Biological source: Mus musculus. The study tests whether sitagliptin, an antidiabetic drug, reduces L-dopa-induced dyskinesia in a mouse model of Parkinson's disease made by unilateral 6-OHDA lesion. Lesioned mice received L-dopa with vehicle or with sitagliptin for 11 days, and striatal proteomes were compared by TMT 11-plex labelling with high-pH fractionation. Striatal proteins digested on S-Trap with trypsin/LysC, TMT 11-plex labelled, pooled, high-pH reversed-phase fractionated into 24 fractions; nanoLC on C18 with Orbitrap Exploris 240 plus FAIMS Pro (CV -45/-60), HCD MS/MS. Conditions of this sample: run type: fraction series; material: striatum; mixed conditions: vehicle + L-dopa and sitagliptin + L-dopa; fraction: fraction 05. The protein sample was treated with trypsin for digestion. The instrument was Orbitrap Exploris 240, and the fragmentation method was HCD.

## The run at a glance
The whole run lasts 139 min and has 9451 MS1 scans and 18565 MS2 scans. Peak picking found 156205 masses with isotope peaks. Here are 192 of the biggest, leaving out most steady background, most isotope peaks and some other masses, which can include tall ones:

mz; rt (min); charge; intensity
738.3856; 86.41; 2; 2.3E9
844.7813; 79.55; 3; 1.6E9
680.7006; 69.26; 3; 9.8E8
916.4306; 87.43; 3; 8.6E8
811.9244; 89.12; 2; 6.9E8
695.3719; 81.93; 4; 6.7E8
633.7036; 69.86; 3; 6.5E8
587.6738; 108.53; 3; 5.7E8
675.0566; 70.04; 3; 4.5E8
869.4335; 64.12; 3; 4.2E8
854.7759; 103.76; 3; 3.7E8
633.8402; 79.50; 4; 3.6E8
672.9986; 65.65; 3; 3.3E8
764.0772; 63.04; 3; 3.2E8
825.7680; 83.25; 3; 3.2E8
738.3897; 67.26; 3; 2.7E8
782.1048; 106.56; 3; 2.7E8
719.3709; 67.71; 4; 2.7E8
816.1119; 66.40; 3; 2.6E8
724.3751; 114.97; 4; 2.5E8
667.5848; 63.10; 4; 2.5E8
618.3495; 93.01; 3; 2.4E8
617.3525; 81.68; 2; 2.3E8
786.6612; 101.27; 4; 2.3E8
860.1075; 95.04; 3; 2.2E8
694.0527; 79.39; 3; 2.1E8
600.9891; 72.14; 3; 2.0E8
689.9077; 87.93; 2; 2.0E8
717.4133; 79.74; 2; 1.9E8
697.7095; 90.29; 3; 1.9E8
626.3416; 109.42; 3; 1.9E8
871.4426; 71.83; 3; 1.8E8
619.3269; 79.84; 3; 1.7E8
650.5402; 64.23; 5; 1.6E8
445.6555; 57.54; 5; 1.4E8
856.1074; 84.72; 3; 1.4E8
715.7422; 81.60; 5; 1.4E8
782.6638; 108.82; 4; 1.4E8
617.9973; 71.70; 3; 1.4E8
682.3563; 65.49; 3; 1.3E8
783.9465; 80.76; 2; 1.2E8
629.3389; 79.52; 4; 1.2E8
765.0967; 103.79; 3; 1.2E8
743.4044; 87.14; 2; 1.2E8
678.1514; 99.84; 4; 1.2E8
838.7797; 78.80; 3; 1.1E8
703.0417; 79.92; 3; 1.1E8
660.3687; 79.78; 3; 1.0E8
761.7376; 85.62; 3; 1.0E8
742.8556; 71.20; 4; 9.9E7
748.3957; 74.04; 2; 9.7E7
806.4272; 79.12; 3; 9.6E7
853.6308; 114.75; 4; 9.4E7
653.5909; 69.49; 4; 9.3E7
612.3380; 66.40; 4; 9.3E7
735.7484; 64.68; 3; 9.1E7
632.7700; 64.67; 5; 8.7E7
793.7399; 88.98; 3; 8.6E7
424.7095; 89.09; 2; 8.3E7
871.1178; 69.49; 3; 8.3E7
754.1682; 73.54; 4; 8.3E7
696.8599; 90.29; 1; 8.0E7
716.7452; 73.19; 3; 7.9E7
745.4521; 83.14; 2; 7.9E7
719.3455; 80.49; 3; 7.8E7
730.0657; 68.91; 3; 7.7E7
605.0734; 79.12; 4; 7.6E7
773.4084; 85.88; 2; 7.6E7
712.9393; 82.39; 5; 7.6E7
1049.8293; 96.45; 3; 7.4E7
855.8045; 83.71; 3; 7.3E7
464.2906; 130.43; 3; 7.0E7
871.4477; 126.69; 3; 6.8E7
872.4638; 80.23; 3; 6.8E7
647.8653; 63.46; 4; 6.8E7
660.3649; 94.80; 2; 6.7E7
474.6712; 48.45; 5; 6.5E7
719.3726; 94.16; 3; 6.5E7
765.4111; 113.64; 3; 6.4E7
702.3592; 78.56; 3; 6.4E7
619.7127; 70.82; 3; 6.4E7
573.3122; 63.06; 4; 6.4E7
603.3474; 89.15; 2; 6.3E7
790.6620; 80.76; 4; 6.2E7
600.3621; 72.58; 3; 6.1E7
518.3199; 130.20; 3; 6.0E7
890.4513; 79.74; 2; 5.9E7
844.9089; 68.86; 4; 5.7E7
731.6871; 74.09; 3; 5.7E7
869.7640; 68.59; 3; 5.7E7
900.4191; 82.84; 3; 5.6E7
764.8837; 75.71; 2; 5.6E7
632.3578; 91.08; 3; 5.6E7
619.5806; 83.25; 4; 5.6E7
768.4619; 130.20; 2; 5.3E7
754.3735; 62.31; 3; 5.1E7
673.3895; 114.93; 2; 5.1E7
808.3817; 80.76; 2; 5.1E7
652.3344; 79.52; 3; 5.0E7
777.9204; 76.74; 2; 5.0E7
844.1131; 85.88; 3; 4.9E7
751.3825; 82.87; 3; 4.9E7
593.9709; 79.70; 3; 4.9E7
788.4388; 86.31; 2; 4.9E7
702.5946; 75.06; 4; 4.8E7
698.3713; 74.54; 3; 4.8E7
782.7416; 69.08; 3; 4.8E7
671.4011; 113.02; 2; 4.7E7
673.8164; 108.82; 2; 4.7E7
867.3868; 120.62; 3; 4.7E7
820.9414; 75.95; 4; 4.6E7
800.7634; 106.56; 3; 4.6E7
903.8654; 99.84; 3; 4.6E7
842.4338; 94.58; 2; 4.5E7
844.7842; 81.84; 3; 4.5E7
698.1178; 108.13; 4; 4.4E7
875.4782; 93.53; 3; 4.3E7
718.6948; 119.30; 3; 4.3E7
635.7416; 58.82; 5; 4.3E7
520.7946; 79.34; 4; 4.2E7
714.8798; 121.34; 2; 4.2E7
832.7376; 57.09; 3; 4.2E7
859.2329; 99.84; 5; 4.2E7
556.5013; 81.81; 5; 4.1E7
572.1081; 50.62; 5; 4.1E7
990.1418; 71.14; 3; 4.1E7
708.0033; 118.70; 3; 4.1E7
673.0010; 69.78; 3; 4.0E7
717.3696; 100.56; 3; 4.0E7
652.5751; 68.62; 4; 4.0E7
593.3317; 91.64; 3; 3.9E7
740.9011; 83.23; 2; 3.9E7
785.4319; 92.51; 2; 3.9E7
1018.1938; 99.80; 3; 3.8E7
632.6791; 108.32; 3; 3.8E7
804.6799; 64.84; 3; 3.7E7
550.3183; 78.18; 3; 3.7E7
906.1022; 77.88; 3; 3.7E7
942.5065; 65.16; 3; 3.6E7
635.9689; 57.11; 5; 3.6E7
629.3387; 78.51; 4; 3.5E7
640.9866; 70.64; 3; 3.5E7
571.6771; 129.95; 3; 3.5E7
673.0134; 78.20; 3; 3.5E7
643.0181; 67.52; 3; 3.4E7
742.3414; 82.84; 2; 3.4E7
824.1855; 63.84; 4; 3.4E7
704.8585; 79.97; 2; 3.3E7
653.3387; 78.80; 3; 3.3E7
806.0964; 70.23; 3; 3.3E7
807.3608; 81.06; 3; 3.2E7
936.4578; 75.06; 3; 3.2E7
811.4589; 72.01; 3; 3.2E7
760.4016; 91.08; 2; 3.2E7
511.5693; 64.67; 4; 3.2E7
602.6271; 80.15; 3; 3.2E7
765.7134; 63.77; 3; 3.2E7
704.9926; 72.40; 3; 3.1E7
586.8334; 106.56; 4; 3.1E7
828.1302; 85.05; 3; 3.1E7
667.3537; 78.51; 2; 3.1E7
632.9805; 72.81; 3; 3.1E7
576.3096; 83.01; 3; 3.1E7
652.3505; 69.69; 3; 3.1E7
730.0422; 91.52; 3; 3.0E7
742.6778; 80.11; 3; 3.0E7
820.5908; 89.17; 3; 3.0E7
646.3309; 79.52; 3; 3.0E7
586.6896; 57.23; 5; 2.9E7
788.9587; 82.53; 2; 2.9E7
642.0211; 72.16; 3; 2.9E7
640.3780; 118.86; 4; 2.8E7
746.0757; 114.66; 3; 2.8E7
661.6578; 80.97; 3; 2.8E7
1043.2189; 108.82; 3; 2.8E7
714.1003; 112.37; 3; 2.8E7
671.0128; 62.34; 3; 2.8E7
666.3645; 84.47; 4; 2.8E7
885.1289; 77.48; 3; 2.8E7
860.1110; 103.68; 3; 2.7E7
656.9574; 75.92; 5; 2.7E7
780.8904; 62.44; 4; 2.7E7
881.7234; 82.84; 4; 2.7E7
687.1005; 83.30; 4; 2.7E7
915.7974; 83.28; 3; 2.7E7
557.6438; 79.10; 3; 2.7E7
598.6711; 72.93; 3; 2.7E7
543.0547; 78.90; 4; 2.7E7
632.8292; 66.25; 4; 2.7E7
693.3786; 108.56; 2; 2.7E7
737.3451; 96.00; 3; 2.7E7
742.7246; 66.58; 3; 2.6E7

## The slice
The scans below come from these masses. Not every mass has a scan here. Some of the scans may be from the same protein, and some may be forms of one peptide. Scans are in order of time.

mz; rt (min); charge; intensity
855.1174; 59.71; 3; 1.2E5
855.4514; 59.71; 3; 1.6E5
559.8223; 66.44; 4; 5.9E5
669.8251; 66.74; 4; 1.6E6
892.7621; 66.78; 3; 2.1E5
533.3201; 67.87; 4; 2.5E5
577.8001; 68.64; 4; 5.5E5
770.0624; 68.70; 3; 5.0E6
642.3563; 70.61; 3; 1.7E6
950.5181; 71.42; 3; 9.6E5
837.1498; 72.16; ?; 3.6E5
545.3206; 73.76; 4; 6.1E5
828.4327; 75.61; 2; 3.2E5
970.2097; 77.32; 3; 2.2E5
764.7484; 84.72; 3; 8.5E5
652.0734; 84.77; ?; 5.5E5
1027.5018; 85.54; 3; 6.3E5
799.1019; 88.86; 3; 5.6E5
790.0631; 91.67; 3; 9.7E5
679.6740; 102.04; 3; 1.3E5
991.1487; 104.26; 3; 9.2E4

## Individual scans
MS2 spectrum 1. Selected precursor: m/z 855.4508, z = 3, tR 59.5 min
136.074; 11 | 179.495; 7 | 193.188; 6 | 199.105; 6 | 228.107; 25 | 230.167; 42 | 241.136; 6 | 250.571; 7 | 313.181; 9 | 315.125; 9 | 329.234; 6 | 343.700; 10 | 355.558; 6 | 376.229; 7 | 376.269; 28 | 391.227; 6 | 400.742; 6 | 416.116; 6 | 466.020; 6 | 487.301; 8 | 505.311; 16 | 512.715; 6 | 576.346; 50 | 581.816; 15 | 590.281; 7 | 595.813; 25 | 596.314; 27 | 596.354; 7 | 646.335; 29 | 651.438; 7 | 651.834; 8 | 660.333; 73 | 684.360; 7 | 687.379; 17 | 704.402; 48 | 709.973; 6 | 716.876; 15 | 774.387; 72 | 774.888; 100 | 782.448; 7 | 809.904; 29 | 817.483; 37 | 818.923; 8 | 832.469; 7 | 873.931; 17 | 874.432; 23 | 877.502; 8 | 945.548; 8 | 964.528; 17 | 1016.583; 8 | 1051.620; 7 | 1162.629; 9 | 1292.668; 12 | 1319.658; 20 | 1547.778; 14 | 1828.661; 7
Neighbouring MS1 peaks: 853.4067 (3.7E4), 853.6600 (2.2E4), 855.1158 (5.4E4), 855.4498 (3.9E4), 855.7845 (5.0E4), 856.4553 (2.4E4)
Ranked matches:
* (tmt)-VRQYTSPEEIDAQLQAEK(tmt) selected as M+1 99%
From: 28 kDa heat- and acid-stable phosphoprotein (Pdap1, Q3UHX2)
Interpreted peaks: 136.07 -> immonium Y, 230.17 -> cleaved tag, 313.18 -> int AQL, 315.13 -> int DAQ, 329.23 -> b1, 343.70 -> y4-18^2+, 376.27 -> y1, 487.30 -> y2-18, 505.31 -> y2, 576.35 -> y3, 595.81 -> b8^2+, 596.31 -> b8^2+ isotope, 660.33 -> b9^2+, 704.40 -> y4, 716.88 -> b10^2+, 774.39 -> b11^2+, 774.89 -> b11^2+ isotope, 809.90 -> b12^2+, 817.48 -> y5, 873.93 -> b13^2+, 874.43 -> b13^2+ isotope, 877.50 -> b5, 945.55 -> y6, 964.53 -> b6, 1016.58 -> y7, 1319.66 -> b9, 1547.78 -> b11

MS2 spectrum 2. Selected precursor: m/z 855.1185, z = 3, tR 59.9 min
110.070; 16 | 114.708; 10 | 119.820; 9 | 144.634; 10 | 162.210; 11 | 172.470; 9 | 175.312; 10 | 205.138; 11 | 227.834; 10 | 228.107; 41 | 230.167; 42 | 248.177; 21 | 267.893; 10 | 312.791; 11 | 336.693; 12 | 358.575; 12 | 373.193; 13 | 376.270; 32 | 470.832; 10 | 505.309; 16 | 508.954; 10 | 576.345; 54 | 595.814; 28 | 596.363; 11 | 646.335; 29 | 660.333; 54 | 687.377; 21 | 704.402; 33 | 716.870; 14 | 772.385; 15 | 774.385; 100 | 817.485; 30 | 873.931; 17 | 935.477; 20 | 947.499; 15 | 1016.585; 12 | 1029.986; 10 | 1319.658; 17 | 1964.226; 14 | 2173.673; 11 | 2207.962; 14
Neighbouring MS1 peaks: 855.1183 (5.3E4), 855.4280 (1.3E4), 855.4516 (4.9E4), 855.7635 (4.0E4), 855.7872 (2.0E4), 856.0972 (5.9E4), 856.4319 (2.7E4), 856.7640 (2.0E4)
Ranked matches:
* (tmt)-VRQYTSPEEIDAQLQAEK(tmt) 90%
From: 28 kDa heat- and acid-stable phosphoprotein (Pdap1, Q3UHX2)
Interpreted peaks: 230.17 -> cleaved tag, 376.27 -> y1, 505.31 -> y2, 576.35 -> y3, 595.81 -> b8^2+, 596.36 -> b3-17, 660.33 -> b9^2+, 704.40 -> y4, 716.87 -> b10^2+, 774.39 -> b11^2+, 817.49 -> y5, 873.93 -> b13^2+, 947.50 -> b6-17, 1016.59 -> y7, 1319.66 -> b9

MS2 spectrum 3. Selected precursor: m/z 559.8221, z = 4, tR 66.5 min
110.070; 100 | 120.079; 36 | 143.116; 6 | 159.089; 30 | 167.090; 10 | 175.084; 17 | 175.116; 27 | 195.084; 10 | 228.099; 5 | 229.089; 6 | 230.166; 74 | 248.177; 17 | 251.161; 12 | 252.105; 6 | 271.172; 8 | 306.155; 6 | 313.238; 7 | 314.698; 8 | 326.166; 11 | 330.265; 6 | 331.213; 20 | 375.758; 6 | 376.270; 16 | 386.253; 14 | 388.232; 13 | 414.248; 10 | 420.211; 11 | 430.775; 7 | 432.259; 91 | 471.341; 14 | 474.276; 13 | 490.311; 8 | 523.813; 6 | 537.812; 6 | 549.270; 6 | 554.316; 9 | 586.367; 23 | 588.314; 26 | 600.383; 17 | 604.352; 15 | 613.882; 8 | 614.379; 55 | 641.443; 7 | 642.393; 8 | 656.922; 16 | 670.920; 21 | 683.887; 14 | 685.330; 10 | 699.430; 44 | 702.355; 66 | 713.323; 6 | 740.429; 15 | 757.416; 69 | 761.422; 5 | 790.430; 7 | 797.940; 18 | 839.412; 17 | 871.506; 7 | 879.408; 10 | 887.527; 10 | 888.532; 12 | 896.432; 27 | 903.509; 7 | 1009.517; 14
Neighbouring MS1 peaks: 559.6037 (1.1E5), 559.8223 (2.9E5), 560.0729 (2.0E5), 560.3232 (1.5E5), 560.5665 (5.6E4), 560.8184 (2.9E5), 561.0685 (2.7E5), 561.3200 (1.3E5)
Ranked matches:
* (tmt)-TTPLDLK(tmt)LGHNNWLR 99%
From: E3 ubiquitin-protein ligase UBR4 (Ubr4, A2AN08)
Interpreted peaks: 110.07 -> immonium H, 159.09 -> immonium W, 167.09 -> int GH-28, 175.12 -> y1, 195.08 -> int GH, 229.09 -> int NN, 230.17 -> cleaved tag, 252.11 -> int HN, 271.17 -> y2-17, 326.17 -> int PLD, 331.21 -> b1, 414.25 -> b2-18, 420.21 -> y6^2+, 432.26 -> b2, 471.34 -> int LK(tmt), 474.28 -> y3, 586.37 -> int DLK(tmt), 588.31 -> y4, 614.38 -> b7^2+, 641.44 -> int LK(tmt)LG, 642.39 -> b4, 670.92 -> b8^2+, 683.89 -> y9^2+, 685.33 -> y5-17, 699.43 -> b9^2+, 702.36 -> y5, 740.43 -> y10^2+, 757.42 -> b5, 797.94 -> y11^2+, 839.41 -> y6, 879.41 -> y7-17, 896.43 -> y7, 1009.52 -> y8

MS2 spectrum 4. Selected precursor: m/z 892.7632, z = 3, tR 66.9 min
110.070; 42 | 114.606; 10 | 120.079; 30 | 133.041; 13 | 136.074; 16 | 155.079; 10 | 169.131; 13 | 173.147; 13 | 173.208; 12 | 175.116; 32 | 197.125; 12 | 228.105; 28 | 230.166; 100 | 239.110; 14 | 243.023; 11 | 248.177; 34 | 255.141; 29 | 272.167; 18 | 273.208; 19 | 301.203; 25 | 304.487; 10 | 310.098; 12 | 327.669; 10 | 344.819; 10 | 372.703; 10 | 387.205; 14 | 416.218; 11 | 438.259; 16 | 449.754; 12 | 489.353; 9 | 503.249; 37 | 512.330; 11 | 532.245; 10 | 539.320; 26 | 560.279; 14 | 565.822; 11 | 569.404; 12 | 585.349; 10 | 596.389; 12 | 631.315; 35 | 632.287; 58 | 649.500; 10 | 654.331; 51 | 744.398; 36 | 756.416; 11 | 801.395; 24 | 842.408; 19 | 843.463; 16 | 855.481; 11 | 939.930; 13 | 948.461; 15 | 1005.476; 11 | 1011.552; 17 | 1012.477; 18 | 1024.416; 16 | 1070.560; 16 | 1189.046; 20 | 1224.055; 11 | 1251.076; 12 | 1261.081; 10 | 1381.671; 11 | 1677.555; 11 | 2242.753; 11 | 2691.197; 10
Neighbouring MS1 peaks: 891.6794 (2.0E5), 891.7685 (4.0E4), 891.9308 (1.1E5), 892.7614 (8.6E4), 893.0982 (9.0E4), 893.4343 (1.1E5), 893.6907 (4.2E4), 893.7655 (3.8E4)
Ranked matches:
* (tmt)-AHTDFFEAFK(tmt)NYDESGSPR 99%
From: COP9 signalosome complex subunit 2 (Cops2, P61202)
Interpreted peaks: 110.07 -> immonium H, 120.08 -> immonium F, 136.07 -> immonium Y, 175.12 -> y1, 230.17 -> cleaved tag, 255.14 -> y2-17, 272.17 -> y2, 273.21 -> a1, 301.20 -> b1, 327.67 -> b4^2+, 416.22 -> y4, 438.26 -> b2, 503.25 -> y5, 632.29 -> y6, 654.33 -> b4, 801.40 -> b5, 948.46 -> b6, 1024.42 -> y9, 1381.67 -> y10

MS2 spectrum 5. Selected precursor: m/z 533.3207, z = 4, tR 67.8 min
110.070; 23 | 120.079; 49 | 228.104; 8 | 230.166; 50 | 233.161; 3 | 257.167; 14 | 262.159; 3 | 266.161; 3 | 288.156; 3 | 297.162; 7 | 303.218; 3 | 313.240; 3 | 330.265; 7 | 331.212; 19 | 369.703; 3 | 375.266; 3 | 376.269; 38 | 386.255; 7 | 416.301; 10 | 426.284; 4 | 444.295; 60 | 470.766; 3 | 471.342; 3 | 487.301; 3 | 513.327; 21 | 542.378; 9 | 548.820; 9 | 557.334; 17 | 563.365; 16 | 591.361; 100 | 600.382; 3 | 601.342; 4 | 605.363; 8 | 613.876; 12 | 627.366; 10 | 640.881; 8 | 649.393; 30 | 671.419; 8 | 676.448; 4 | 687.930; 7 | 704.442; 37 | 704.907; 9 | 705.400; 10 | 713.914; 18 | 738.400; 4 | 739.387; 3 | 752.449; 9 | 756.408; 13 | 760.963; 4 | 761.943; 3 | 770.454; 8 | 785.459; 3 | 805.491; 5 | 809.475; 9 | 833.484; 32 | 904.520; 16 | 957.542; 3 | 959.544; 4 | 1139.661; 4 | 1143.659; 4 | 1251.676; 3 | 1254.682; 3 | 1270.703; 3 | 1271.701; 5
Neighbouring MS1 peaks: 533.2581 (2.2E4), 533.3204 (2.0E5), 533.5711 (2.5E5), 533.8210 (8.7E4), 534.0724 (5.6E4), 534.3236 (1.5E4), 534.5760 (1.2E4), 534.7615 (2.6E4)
Ranked matches:
* (tmt)-TLFLEALK(tmt)ENHK(tmt) 99%
From: Protein diaphanous homolog 2 (Diaph2, O70566)
Interpreted peaks: 110.07 -> immonium H, 120.08 -> immonium F, 230.17 -> cleaved tag, 257.17 -> y2^2+, 303.22 -> a1, 331.21 -> b1, 369.70 -> y4-18^2+, 376.27 -> y1, 416.30 -> a2, 426.28 -> b2-18, 444.30 -> b2, 471.34 -> int LK(tmt), 487.30 -> int K(tmt)E, 513.33 -> y2, 542.38 -> int ALK(tmt), 548.82 -> y5-17^2+, 557.33 -> y5^2+, 563.37 -> a3, 591.36 -> b3, 600.38 -> int LK(tmt)E, 601.34 -> int K(tmt)EN, 605.36 -> y6-17^2+, 613.88 -> y6^2+, 627.37 -> y3, 640.88 -> y7-17^2+, 649.39 -> y7^2+, 671.42 -> int EALK(tmt), 676.45 -> a4, 687.93 -> b8^2+, 704.44 -> b4, 704.91 -> y8-18^2+, 705.40 -> y8-17^2+, 713.91 -> y8^2+, 738.40 -> y4-18, 739.39 -> y4-17, 752.45 -> b9^2+, 756.41 -> y4, 761.94 -> y9-17^2+, 770.45 -> y9^2+, 805.49 -> a5, 809.48 -> b10^2+, 833.48 -> b5, 904.52 -> b6

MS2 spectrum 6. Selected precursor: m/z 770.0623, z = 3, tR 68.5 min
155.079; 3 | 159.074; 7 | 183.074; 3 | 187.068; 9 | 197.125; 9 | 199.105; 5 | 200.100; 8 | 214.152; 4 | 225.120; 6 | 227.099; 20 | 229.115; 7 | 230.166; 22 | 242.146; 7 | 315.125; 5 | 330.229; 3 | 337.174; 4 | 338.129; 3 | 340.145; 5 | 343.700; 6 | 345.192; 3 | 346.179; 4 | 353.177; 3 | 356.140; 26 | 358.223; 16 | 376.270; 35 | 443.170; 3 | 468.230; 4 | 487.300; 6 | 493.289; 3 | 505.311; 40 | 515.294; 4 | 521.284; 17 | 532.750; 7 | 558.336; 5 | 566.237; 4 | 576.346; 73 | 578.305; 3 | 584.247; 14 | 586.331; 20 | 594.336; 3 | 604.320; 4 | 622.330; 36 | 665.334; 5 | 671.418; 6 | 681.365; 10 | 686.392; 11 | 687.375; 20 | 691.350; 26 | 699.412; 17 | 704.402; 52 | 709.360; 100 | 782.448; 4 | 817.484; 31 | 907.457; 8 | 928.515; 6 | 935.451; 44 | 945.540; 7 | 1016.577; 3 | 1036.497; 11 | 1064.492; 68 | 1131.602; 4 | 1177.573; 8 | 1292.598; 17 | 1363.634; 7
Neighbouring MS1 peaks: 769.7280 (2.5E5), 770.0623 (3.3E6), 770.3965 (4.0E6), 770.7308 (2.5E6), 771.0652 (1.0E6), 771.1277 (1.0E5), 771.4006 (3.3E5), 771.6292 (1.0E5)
Compared with scan 2, this peptide measures about 255.17 Da lighter. The peaks in common include scan 2's y1, y2, y3, y4, y5 and y7. Shifted by that mass: that scan's b9 to 1064.49 (b7 here).
Ranked matches:
* (tmt)-QYTSPEEIDAQLQAEK(tmt) 99%
From: 28 kDa heat- and acid-stable phosphoprotein (Pdap1, Q3UHX2)
Interpreted peaks: 159.07 -> int DA-28, 187.07 -> int DA, 199.11 -> int PE-28, 200.10 -> int AQ, 214.15 -> int QL-28, 227.10 -> int PE, 229.12 -> int ID, 230.17 -> cleaved tag, 242.15 -> int QL, 315.13 -> int DAQ, 330.23 -> a1, 338.13 -> int PEE-18, 343.70 -> y4-18^2+, 356.14 -> int PEE, 358.22 -> b1, 376.27 -> y1, 443.17 -> int SPEE, 487.30 -> y2-18, 493.29 -> a2, 505.31 -> y2, 521.28 -> b2, 558.34 -> y3-18, 576.35 -> y3, 584.25 -> int PEEID, 594.34 -> a3, 604.32 -> b3-18, 622.33 -> b3, 681.37 -> a4, 686.39 -> y4-18, 691.35 -> b4-18, 704.40 -> y4, 709.36 -> b4, 817.48 -> y5, 907.46 -> a6, 928.52 -> y6-17, 935.45 -> b6, 945.54 -> y6, 1016.58 -> y7, 1036.50 -> a7, 1064.49 -> b7, 1131.60 -> y8, 1177.57 -> b8, 1292.60 -> b9, 1363.63 -> b10

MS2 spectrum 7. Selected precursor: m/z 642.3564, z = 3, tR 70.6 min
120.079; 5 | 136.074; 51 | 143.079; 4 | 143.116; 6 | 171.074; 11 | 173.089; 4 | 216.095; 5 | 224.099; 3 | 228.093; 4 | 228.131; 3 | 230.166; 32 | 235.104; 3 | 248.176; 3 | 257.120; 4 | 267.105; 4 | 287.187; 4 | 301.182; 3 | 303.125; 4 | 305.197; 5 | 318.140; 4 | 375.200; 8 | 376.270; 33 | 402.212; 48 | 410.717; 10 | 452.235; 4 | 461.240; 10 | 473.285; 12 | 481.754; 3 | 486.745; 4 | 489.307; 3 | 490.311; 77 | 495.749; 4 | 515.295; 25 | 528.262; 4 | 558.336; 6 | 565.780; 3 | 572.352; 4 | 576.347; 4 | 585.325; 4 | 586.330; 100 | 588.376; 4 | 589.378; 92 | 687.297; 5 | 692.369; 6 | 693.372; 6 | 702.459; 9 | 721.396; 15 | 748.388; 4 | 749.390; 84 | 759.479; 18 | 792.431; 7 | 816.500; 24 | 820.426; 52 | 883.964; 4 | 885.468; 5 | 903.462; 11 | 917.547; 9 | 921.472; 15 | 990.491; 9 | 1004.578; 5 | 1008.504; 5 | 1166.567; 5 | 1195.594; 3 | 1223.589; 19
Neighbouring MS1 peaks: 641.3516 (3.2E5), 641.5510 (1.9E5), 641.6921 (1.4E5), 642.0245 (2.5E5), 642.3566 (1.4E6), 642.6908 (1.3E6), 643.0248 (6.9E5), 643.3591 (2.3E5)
Ranked matches:
* (tmt)-GN(deam)LAYATSTGGIVNK(tmt) 99%
From: Isoaspartyl peptidase/L-asparaginase (Asrgl1, Q8C0M9)
Interpreted peaks: 136.07 -> immonium Y, 173.09 -> int AT, 216.10 -> int TGG, 228.13 -> int GGI, 230.17 -> cleaved tag, 235.10 -> int AY, 287.19 -> b1, 303.13 -> int STGG, 376.27 -> y1, 402.21 -> b2, 473.29 -> y2-17, 490.31 -> y2, 515.30 -> b3, 558.34 -> a4, 572.35 -> y3-17, 586.33 -> b4, 589.38 -> y3, 702.46 -> y4, 721.40 -> a5, 749.39 -> b5, 759.48 -> y5, 792.43 -> a6, 816.50 -> y6, 820.43 -> b6, 903.46 -> b7-18, 917.55 -> y7, 921.47 -> b7, 990.49 -> b8-18, 1004.58 -> y8, 1008.50 -> b8, 1166.57 -> b10, 1195.59 -> a11, 1223.59 -> b11

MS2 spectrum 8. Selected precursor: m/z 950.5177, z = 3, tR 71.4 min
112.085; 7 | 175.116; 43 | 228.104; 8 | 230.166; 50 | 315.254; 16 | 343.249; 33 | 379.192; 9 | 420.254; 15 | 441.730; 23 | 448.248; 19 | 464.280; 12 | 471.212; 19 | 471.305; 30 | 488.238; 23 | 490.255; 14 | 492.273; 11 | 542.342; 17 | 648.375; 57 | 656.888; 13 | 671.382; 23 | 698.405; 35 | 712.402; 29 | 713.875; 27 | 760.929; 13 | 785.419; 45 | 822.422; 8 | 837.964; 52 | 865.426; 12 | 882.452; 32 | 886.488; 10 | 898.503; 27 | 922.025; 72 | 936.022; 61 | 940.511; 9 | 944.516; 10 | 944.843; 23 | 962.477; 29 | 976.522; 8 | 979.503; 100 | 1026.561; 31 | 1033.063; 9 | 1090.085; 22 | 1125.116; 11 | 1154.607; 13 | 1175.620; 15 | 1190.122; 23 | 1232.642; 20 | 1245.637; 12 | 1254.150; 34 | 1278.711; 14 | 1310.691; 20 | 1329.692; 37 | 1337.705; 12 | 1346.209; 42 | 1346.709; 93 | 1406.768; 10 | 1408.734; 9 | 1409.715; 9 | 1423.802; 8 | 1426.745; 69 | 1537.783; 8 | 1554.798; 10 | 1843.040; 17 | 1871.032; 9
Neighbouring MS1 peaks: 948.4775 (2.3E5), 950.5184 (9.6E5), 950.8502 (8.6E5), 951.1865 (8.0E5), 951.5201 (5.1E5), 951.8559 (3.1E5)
Ranked matches:
* (tmt)-LQAENLQLRQPPGPVPPPSLPSER 99%
From: ARF GTPase-activating protein GIT1 (Git1, Q68FF6)
Interpreted peaks: 112.09 -> immonium R-17, 175.12 -> y1, 230.17 -> cleaved tag, 315.25 -> a1, 343.25 -> b1, 379.19 -> int PPPS, 441.73 -> y8^2+, 448.25 -> int PPGPV, 471.21 -> y4-17, 471.31 -> b2, 488.24 -> y4, 490.26 -> y9^2+, 492.27 -> int PPPSL, 542.34 -> b3, 648.38 -> b9^2+, 671.38 -> b4, 712.40 -> b10^2+, 713.88 -> y14^2+, 760.93 -> b11^2+, 785.42 -> b5, 837.96 -> b13^2+, 865.43 -> y8-17, 882.45 -> y8, 886.49 -> b14^2+, 898.50 -> b6, 936.02 -> b15^2+, 944.52 -> parent-18^3+, 944.84 -> parent-17^3+, 962.48 -> y9-17, 976.52 -> y18^2+, 979.50 -> y9, 1026.56 -> b7, 1033.06 -> y19^2+, 1090.09 -> y20^2+, 1125.12 -> b19^2+, 1154.61 -> y21^2+, 1175.62 -> y11, 1190.12 -> y22^2+, 1232.64 -> y12, 1245.64 -> y23-17^2+, 1254.15 -> y23^2+, 1278.71 -> b9-17, 1329.69 -> y13, 1406.77 -> b10-17, 1408.73 -> y14-18, 1409.72 -> y14-17, 1423.80 -> b10, 1426.75 -> y14, 1537.78 -> y15-17, 1554.80 -> y15, 1843.04 -> a15, 1871.03 -> b15

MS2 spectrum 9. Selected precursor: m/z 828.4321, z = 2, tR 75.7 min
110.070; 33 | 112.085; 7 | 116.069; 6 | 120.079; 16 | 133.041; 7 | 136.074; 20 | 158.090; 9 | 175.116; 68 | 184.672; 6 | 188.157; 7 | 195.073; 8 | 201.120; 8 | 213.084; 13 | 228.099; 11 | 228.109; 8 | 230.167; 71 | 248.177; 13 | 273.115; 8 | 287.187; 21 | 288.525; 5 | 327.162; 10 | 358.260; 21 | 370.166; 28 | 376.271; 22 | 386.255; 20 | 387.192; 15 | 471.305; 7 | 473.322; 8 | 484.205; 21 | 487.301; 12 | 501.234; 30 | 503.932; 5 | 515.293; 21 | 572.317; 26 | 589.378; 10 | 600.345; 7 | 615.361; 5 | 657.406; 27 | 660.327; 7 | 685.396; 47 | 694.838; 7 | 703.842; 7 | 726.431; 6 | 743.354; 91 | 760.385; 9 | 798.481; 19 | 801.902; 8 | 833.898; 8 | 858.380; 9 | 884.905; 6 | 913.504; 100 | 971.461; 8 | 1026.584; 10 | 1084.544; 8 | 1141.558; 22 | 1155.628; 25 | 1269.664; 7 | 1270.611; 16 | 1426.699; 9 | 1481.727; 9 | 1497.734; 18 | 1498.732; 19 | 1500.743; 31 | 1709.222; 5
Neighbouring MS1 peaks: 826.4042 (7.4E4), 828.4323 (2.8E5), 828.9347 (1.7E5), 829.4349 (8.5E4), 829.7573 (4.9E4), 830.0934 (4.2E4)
Ranked matches:
* (tmt)-GVEGLIDIENPN(deam)R 99%
From: 28 kDa heat- and acid-stable phosphoprotein (Pdap1, Q3UHX2)
Interpreted peaks: 112.09 -> immonium R-17, 158.09 -> y1-17, 175.12 -> y1, 213.08 -> int PN(deam), 230.17 -> cleaved tag, 273.12 -> y2-17, 287.19 -> b1, 358.26 -> a2, 370.17 -> y3-17, 386.26 -> b2, 387.19 -> y3, 484.21 -> y4-17, 487.30 -> a3, 501.23 -> y4, 515.29 -> b3, 572.32 -> b4, 657.41 -> a5, 685.40 -> b5, 743.35 -> y6, 798.48 -> b6, 858.38 -> y7, 913.50 -> b7, 971.46 -> y8, 1026.58 -> b8, 1084.54 -> y9, 1141.56 -> y10, 1155.63 -> b9, 1269.66 -> b10, 1270.61 -> y11, 1481.73 -> b12

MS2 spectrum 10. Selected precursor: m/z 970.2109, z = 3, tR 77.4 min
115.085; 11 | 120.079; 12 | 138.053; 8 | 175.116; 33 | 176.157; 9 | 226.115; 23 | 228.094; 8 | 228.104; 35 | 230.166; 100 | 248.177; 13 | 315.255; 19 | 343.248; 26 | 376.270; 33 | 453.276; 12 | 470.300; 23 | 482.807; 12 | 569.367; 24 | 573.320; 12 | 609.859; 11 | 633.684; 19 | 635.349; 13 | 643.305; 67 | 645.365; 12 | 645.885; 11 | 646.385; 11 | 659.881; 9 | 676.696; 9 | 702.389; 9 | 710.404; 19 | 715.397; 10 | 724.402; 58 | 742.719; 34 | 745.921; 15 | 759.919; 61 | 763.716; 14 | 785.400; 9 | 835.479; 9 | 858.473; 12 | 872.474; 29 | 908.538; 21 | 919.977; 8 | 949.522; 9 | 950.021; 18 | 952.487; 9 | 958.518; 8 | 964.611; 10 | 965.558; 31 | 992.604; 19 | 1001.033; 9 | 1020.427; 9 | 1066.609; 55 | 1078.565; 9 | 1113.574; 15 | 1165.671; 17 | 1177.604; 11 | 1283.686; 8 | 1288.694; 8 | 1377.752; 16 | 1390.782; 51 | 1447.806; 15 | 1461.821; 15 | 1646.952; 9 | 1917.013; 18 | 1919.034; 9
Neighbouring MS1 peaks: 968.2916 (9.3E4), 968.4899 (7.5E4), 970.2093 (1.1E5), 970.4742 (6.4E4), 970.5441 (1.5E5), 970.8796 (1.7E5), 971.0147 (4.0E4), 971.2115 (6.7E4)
Ranked matches:
* (tmt)-IYEK(tmt)PQTEAPQVTGPIEVPVVR 99%
From: Cysteine-rich protein 2 (Crip2, Q9DCT8)
Interpreted peaks: 175.12 -> y1, 226.12 -> int PQ, 230.17 -> cleaved tag, 315.26 -> a1, 343.25 -> b1, 453.28 -> y4-17, 470.30 -> y4, 569.37 -> y5, 635.35 -> b3, 659.88 -> b7^2+, 715.40 -> b8-18^2+, 724.40 -> b8^2+, 759.92 -> b9^2+, 872.47 -> b11^2+, 908.54 -> y8, 964.61 -> a4, 965.56 -> y9, 992.60 -> b4, 1001.03 -> b14^2+, 1066.61 -> y10, 1165.67 -> y11, 1283.69 -> y21^2+, 1390.78 -> y13, 1447.81 -> b8, 1461.82 -> y14, 1917.01 -> y18

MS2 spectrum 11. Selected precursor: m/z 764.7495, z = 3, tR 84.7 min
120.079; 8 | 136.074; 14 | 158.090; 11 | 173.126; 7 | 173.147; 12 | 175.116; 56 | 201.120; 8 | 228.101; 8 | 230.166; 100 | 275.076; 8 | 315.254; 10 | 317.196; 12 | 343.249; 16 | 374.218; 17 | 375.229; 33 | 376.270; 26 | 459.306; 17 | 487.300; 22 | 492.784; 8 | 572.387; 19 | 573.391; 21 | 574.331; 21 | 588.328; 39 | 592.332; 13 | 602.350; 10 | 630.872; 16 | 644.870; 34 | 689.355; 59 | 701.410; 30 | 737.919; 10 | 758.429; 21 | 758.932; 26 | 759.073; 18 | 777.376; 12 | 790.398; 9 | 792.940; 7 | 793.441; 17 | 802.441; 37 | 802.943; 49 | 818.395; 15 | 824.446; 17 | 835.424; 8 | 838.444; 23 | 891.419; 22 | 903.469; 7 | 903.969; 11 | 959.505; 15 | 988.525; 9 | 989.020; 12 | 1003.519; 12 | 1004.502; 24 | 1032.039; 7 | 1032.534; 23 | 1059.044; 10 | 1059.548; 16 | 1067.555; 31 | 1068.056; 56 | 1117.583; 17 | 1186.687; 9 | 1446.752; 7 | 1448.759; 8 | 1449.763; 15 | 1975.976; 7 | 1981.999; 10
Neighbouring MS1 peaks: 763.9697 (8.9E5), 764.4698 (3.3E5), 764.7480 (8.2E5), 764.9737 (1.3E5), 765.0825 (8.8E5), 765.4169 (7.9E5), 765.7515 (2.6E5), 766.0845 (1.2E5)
Ranked matches:
* (tmt)-SGISDEK(tmt)LLNC(cam)LESLR 99%
From: Protein diaphanous homolog 2 (Diaph2, O70566)
Interpreted peaks: 158.09 -> y1-17, 173.13 -> int IS-28, 175.12 -> y1, 201.12 -> int IS, 230.17 -> cleaved tag, 275.08 -> int NC(cam), 317.20 -> b1, 374.22 -> b2, 375.23 -> y3, 459.31 -> a3, 487.30 -> b3, 574.33 -> b4, 588.33 -> b7^2+, 644.87 -> b8^2+, 689.36 -> b5, 701.41 -> b9^2+, 737.92 -> y10^2+, 758.43 -> b10^2+, 758.93 -> b10^2+ isotope, 759.07 -> parent-17^3+, 777.38 -> y6, 790.40 -> a6, 793.44 -> y11-18^2+, 802.44 -> y11^2+, 802.94 -> y11^2+ isotope, 818.40 -> b6, 838.44 -> b11^2+, 891.42 -> y7, 903.47 -> y13^2+, 903.97 -> y13^2+ isotope, 959.51 -> b13^2+, 988.53 -> y15^2+, 989.02 -> y15^2+ isotope, 1004.50 -> y8, 1117.58 -> y9

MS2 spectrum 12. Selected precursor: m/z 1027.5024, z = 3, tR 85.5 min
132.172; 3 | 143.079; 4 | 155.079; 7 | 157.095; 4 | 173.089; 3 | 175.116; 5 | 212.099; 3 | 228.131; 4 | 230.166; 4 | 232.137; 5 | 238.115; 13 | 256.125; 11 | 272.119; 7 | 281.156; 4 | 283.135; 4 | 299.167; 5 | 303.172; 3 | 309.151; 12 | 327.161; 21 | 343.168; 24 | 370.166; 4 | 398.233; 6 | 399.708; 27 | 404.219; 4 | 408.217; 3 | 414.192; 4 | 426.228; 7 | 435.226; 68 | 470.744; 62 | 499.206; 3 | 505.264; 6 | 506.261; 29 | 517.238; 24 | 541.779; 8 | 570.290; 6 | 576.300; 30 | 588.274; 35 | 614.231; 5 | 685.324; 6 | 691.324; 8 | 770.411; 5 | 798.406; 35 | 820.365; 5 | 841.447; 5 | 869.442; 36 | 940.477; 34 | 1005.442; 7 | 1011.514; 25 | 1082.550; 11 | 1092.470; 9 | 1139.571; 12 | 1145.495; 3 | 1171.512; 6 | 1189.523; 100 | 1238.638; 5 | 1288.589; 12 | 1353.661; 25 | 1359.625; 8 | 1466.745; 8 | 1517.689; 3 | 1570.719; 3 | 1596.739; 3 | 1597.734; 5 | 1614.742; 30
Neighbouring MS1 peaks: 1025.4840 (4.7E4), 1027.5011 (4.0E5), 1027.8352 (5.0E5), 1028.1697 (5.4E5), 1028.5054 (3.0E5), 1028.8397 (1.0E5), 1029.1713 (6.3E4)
Ranked matches:
* (tmt)-DGDAPLAAAAGVDLPGTAVPSGQEDATTAGR 99%
From: Solute carrier family 12, member 2 (Slc12a2, E9QM38)
Interpreted peaks: 143.08 -> int AA, 155.08 -> int PG, 157.10 -> int GV, 173.09 -> int TA, 175.12 -> y1, 228.13 -> int AGV, 230.17 -> cleaved tag, 232.14 -> y2, 238.12 -> int PGT-18, 256.13 -> int PGT, 272.12 -> int GVD, 299.17 -> int AAGV, 303.17 -> y3, 327.16 -> int PGTA, 370.17 -> int PSGQ, 404.22 -> y4, 426.23 -> int PGTAV, 499.21 -> int PSGQE, 505.26 -> y5, 517.24 -> b3, 576.30 -> y6, 588.27 -> b4, 614.23 -> int PSGQED, 685.32 -> b5, 691.32 -> y7, 770.41 -> a6, 798.41 -> b6, 820.37 -> y8, 841.45 -> a7, 869.44 -> b7, 940.48 -> b8, 1005.44 -> y10, 1011.51 -> b9, 1082.55 -> b10, 1092.47 -> y11, 1139.57 -> b11, 1171.51 -> y12-18, 1189.52 -> y12, 1238.64 -> b12, 1288.59 -> y13, 1353.66 -> b13, 1359.63 -> y14, 1466.75 -> b14, 1517.69 -> y16, 1596.74 -> y17-18, 1597.73 -> y17-18 isotope, 1614.74 -> y17

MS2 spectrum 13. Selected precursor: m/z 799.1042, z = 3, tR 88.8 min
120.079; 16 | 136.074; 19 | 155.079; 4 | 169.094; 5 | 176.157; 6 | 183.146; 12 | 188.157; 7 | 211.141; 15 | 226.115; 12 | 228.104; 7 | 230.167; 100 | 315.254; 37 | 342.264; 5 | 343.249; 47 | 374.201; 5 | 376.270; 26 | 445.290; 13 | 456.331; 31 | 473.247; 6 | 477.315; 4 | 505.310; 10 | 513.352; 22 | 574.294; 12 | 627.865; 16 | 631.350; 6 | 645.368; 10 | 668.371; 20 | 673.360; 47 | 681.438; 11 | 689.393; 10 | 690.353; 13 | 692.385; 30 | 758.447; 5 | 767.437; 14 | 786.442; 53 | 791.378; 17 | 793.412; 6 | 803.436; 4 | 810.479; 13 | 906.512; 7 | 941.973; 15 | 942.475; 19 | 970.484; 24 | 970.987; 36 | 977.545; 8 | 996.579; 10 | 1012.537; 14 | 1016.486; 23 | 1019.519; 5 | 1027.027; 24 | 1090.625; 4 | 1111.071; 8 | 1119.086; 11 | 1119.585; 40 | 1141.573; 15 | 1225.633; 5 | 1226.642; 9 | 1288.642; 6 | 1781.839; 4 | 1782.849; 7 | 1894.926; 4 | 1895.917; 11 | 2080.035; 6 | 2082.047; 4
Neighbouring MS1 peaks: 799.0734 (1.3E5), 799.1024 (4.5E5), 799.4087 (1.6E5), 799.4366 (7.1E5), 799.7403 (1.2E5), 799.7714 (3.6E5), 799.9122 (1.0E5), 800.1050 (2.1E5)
Ranked matches:
* (tmt)-ILGPAESDEFLARVYEK(tmt) 99%
From: E3 ubiquitin-protein ligase UBR4 (Ubr4, A2AN08)
Interpreted peaks: 120.08 -> immonium F, 136.07 -> immonium Y, 155.08 -> int GP, 169.09 -> int PA, 226.12 -> int GPA, 230.17 -> cleaved tag, 315.25 -> a1, 343.25 -> b1, 376.27 -> y1, 456.33 -> b2, 505.31 -> y2, 513.35 -> b3, 627.87 -> y8^2+, 668.37 -> y3, 681.44 -> b5, 692.39 -> y9^2+, 767.44 -> y4, 793.41 -> y11^2+, 810.48 -> b6, 906.51 -> y5-17, 941.97 -> y14^2+, 942.48 -> y14^2+ isotope, 970.48 -> y15^2+, 970.99 -> y15^2+ isotope, 977.55 -> y6-17, 1012.54 -> b8, 1027.03 -> y16^2+, 1090.63 -> y7-17, 1141.57 -> b9, 1288.64 -> b10

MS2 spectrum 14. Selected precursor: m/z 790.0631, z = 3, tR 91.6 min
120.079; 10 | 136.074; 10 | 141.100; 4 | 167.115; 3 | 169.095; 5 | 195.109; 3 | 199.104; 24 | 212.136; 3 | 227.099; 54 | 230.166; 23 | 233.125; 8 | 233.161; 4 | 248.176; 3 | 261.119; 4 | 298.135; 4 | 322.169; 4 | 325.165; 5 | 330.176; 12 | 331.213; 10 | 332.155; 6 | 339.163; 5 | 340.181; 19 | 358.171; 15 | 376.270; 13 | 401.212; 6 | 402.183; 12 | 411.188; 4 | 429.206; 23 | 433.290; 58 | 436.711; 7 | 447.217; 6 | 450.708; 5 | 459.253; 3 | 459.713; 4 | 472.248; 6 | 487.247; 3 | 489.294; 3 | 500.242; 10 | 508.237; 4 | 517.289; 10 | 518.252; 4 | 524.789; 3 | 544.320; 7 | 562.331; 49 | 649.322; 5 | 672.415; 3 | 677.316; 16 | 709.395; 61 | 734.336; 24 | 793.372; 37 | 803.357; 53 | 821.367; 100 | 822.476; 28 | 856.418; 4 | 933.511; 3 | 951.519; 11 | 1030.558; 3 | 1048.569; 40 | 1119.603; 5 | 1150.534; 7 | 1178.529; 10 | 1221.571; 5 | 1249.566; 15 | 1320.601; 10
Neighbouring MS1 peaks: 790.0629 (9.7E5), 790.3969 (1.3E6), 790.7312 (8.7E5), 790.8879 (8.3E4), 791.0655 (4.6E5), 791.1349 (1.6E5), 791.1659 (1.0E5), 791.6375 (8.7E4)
Ranked matches:
* (tmt)-TWC(cam)GSPPYAAPELFEGK(tmt) 99%
From: Serine/threonine-protein kinase SIK3 (Sik3, Q6P4S6)
Interpreted peaks: 120.08 -> immonium F, 136.07 -> immonium Y, 141.10 -> int AP-28, 167.12 -> int PP-28, 169.10 -> int AP, 195.11 -> int PP, 199.10 -> int PE-28, 227.10 -> int PE, 230.17 -> cleaved tag, 233.13 -> int PY-28, 261.12 -> int PY, 298.14 -> int APE, 322.17 -> int PEL-18, 331.21 -> b1, 332.16 -> int PYA, 339.16 -> int GSPP, 340.18 -> int PEL, 358.17 -> int PPY, 376.27 -> y1, 429.21 -> int PPYA, 433.29 -> y2, 447.22 -> int LFEG, 487.25 -> int PELF, 489.29 -> a2, 500.24 -> int PPYAA, 517.29 -> b2, 524.79 -> y7^2+, 544.32 -> y3-18, 562.33 -> y3, 649.32 -> a3, 677.32 -> b3, 709.40 -> y4, 734.34 -> b4, 793.37 -> a5, 803.36 -> b5-18, 821.37 -> b5, 822.48 -> y5, 933.51 -> y6-18, 951.52 -> y6, 1030.56 -> y7-18, 1048.57 -> y7, 1119.60 -> y8, 1150.53 -> a8, 1178.53 -> b8, 1221.57 -> a9, 1249.57 -> b9, 1320.60 -> b10

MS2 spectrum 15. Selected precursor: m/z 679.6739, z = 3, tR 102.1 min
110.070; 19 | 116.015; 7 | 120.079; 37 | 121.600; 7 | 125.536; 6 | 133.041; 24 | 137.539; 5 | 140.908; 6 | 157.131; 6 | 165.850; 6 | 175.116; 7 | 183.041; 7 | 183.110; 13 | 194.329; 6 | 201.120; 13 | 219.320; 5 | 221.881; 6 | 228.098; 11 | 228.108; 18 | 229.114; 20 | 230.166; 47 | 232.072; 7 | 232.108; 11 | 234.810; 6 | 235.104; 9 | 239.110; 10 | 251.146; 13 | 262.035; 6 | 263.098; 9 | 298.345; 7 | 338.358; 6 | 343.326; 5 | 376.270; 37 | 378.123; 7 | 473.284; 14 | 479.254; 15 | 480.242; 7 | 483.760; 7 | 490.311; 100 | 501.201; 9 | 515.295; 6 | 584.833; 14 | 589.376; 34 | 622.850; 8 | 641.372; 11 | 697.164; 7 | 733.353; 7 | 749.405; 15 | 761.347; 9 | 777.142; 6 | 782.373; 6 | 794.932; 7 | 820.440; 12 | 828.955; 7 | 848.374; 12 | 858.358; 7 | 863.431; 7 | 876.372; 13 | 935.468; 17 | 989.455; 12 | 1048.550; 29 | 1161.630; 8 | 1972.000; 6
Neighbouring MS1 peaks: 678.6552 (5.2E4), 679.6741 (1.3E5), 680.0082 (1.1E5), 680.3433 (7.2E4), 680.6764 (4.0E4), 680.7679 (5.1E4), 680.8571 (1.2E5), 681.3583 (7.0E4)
Ranked matches:
* IDFDFTHLLDAC(cam)VNK(tmt) 99%
From: Protein diaphanous homolog 2 (Diaph2, O70566)
Interpreted peaks: 110.07 -> immonium H, 120.08 -> immonium F, 133.04 -> immonium C(cam), 201.12 -> a2, 229.11 -> b2, 230.17 -> cleaved tag, 232.07 -> int AC(cam), 235.10 -> int DF-28, 239.11 -> int TH, 251.15 -> int HL, 263.10 -> int DF, 376.27 -> y1, 378.12 -> int DFD, 473.28 -> y2-17, 479.25 -> int HLLD, 490.31 -> y2, 501.20 -> int DFTH, 589.38 -> y3, 749.41 -> y4, 820.44 -> y5, 848.37 -> a7, 858.36 -> b7-18, 876.37 -> b7, 935.47 -> y6, 989.46 -> b8, 1048.55 -> y7, 1161.63 -> y8

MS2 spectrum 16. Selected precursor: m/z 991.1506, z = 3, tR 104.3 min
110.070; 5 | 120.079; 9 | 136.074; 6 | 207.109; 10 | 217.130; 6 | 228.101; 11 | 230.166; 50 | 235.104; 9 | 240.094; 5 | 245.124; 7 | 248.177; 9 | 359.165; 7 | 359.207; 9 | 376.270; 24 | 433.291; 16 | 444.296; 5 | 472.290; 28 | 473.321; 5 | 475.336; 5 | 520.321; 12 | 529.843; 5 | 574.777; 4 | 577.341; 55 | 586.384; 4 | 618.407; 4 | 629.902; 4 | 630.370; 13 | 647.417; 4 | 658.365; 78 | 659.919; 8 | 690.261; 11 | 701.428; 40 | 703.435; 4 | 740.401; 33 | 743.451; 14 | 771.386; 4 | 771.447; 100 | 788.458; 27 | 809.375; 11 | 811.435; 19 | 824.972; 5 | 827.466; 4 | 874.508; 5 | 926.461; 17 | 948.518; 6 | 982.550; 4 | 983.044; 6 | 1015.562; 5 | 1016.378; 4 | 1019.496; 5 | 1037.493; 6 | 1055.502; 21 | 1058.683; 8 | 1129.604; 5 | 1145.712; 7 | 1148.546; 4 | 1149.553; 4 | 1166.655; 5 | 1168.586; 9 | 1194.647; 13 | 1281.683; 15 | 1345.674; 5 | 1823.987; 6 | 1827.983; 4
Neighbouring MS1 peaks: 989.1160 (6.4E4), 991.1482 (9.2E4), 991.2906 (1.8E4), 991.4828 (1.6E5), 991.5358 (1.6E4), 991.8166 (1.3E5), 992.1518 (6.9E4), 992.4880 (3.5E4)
Ranked matches:
* (tmt)-ELWIPFNSEDSQQLEDAYGSGK(tmt) 99%
From: Triacylglycerol hydrolase DDHD2 (Ddhd2, Q80Y98)
Interpreted peaks: 120.08 -> immonium F, 136.07 -> immonium Y, 207.11 -> int AY-28, 217.13 -> int PF-28, 230.17 -> cleaved tag, 235.10 -> int AY, 245.12 -> int PF, 359.17 -> int PFN, 359.21 -> b1, 376.27 -> y1, 433.29 -> y2, 444.30 -> a2, 472.29 -> b2, 520.32 -> y3, 577.34 -> y4, 630.37 -> a3, 658.37 -> b3, 690.26 -> int PFNSED, 740.40 -> y5, 743.45 -> a4, 771.45 -> b4, 811.44 -> y6, 926.46 -> y7, 1015.56 -> b6, 1037.49 -> y8-18, 1055.50 -> y8, 1129.60 -> b7, 1168.59 -> y9, 1345.67 -> b9

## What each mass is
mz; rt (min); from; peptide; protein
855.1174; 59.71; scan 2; (tmt)-VRQYTSPEEIDAQLQAEK(tmt); Pdap1
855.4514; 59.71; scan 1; (tmt)-VRQYTSPEEIDAQLQAEK(tmt) selected as M+1; Pdap1
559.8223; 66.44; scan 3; (tmt)-TTPLDLK(tmt)LGHNNWLR; Ubr4
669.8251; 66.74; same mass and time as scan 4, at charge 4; (tmt)-AHTDFFEAFK(tmt)NYDESGSPR; Cops2
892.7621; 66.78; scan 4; (tmt)-AHTDFFEAFK(tmt)NYDESGSPR; Cops2
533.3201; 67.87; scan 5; (tmt)-TLFLEALK(tmt)ENHK(tmt); Diaph2
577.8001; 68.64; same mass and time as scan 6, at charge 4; (tmt)-QYTSPEEIDAQLQAEK(tmt); Pdap1
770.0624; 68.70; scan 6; (tmt)-QYTSPEEIDAQLQAEK(tmt); Pdap1
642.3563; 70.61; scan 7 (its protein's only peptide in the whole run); (tmt)-GN(deam)LAYATSTGGIVNK(tmt); Asrgl1 (rests on one peptide)
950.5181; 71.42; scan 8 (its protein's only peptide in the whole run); (tmt)-LQAENLQLRQPPGPVPPPSLPSER; Git1 (rests on one peptide)
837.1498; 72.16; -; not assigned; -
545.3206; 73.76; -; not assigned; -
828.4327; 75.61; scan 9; (tmt)-GVEGLIDIENPN(deam)R; Pdap1
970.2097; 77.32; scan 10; (tmt)-IYEK(tmt)PQTEAPQVTGPIEVPVVR; Crip2
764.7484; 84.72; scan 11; (tmt)-SGISDEK(tmt)LLNC(cam)LESLR; Diaph2
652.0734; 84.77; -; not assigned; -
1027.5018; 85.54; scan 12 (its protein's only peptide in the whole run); (tmt)-DGDAPLAAAAGVDLPGTAVPSGQEDATTAGR; Slc12a2 (rests on one peptide)
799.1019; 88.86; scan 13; (tmt)-ILGPAESDEFLARVYEK(tmt); Ubr4
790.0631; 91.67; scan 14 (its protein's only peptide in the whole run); (tmt)-TWC(cam)GSPPYAAPELFEGK(tmt); Sik3 (rests on one peptide)
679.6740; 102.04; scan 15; IDFDFTHLLDAC(cam)VNK(tmt); Diaph2
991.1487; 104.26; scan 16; (tmt)-ELWIPFNSEDSQQLEDAYGSGK(tmt); Ddhd2

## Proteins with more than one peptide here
- Scans 1, 2, 6 and 9: 3 peptides of 28 kDa heat- and acid-stable phosphoprotein (Pdap1, Q3UHX2). These scans cover residues 14-31 and 76-88 of its 181 residues.
- Scans 3 and 13: 2 peptides of E3 ubiquitin-protein ligase UBR4 (Ubr4, A2AN08). These scans cover residues 1336-1352 and 4113-4127 of its 5180 residues.
- Scans 5, 11 and 15: 3 peptides of Protein diaphanous homolog 2 (Diaph2, O70566). These scans cover residues 171-186, 472-486 and 997-1008 of its 1098 residues.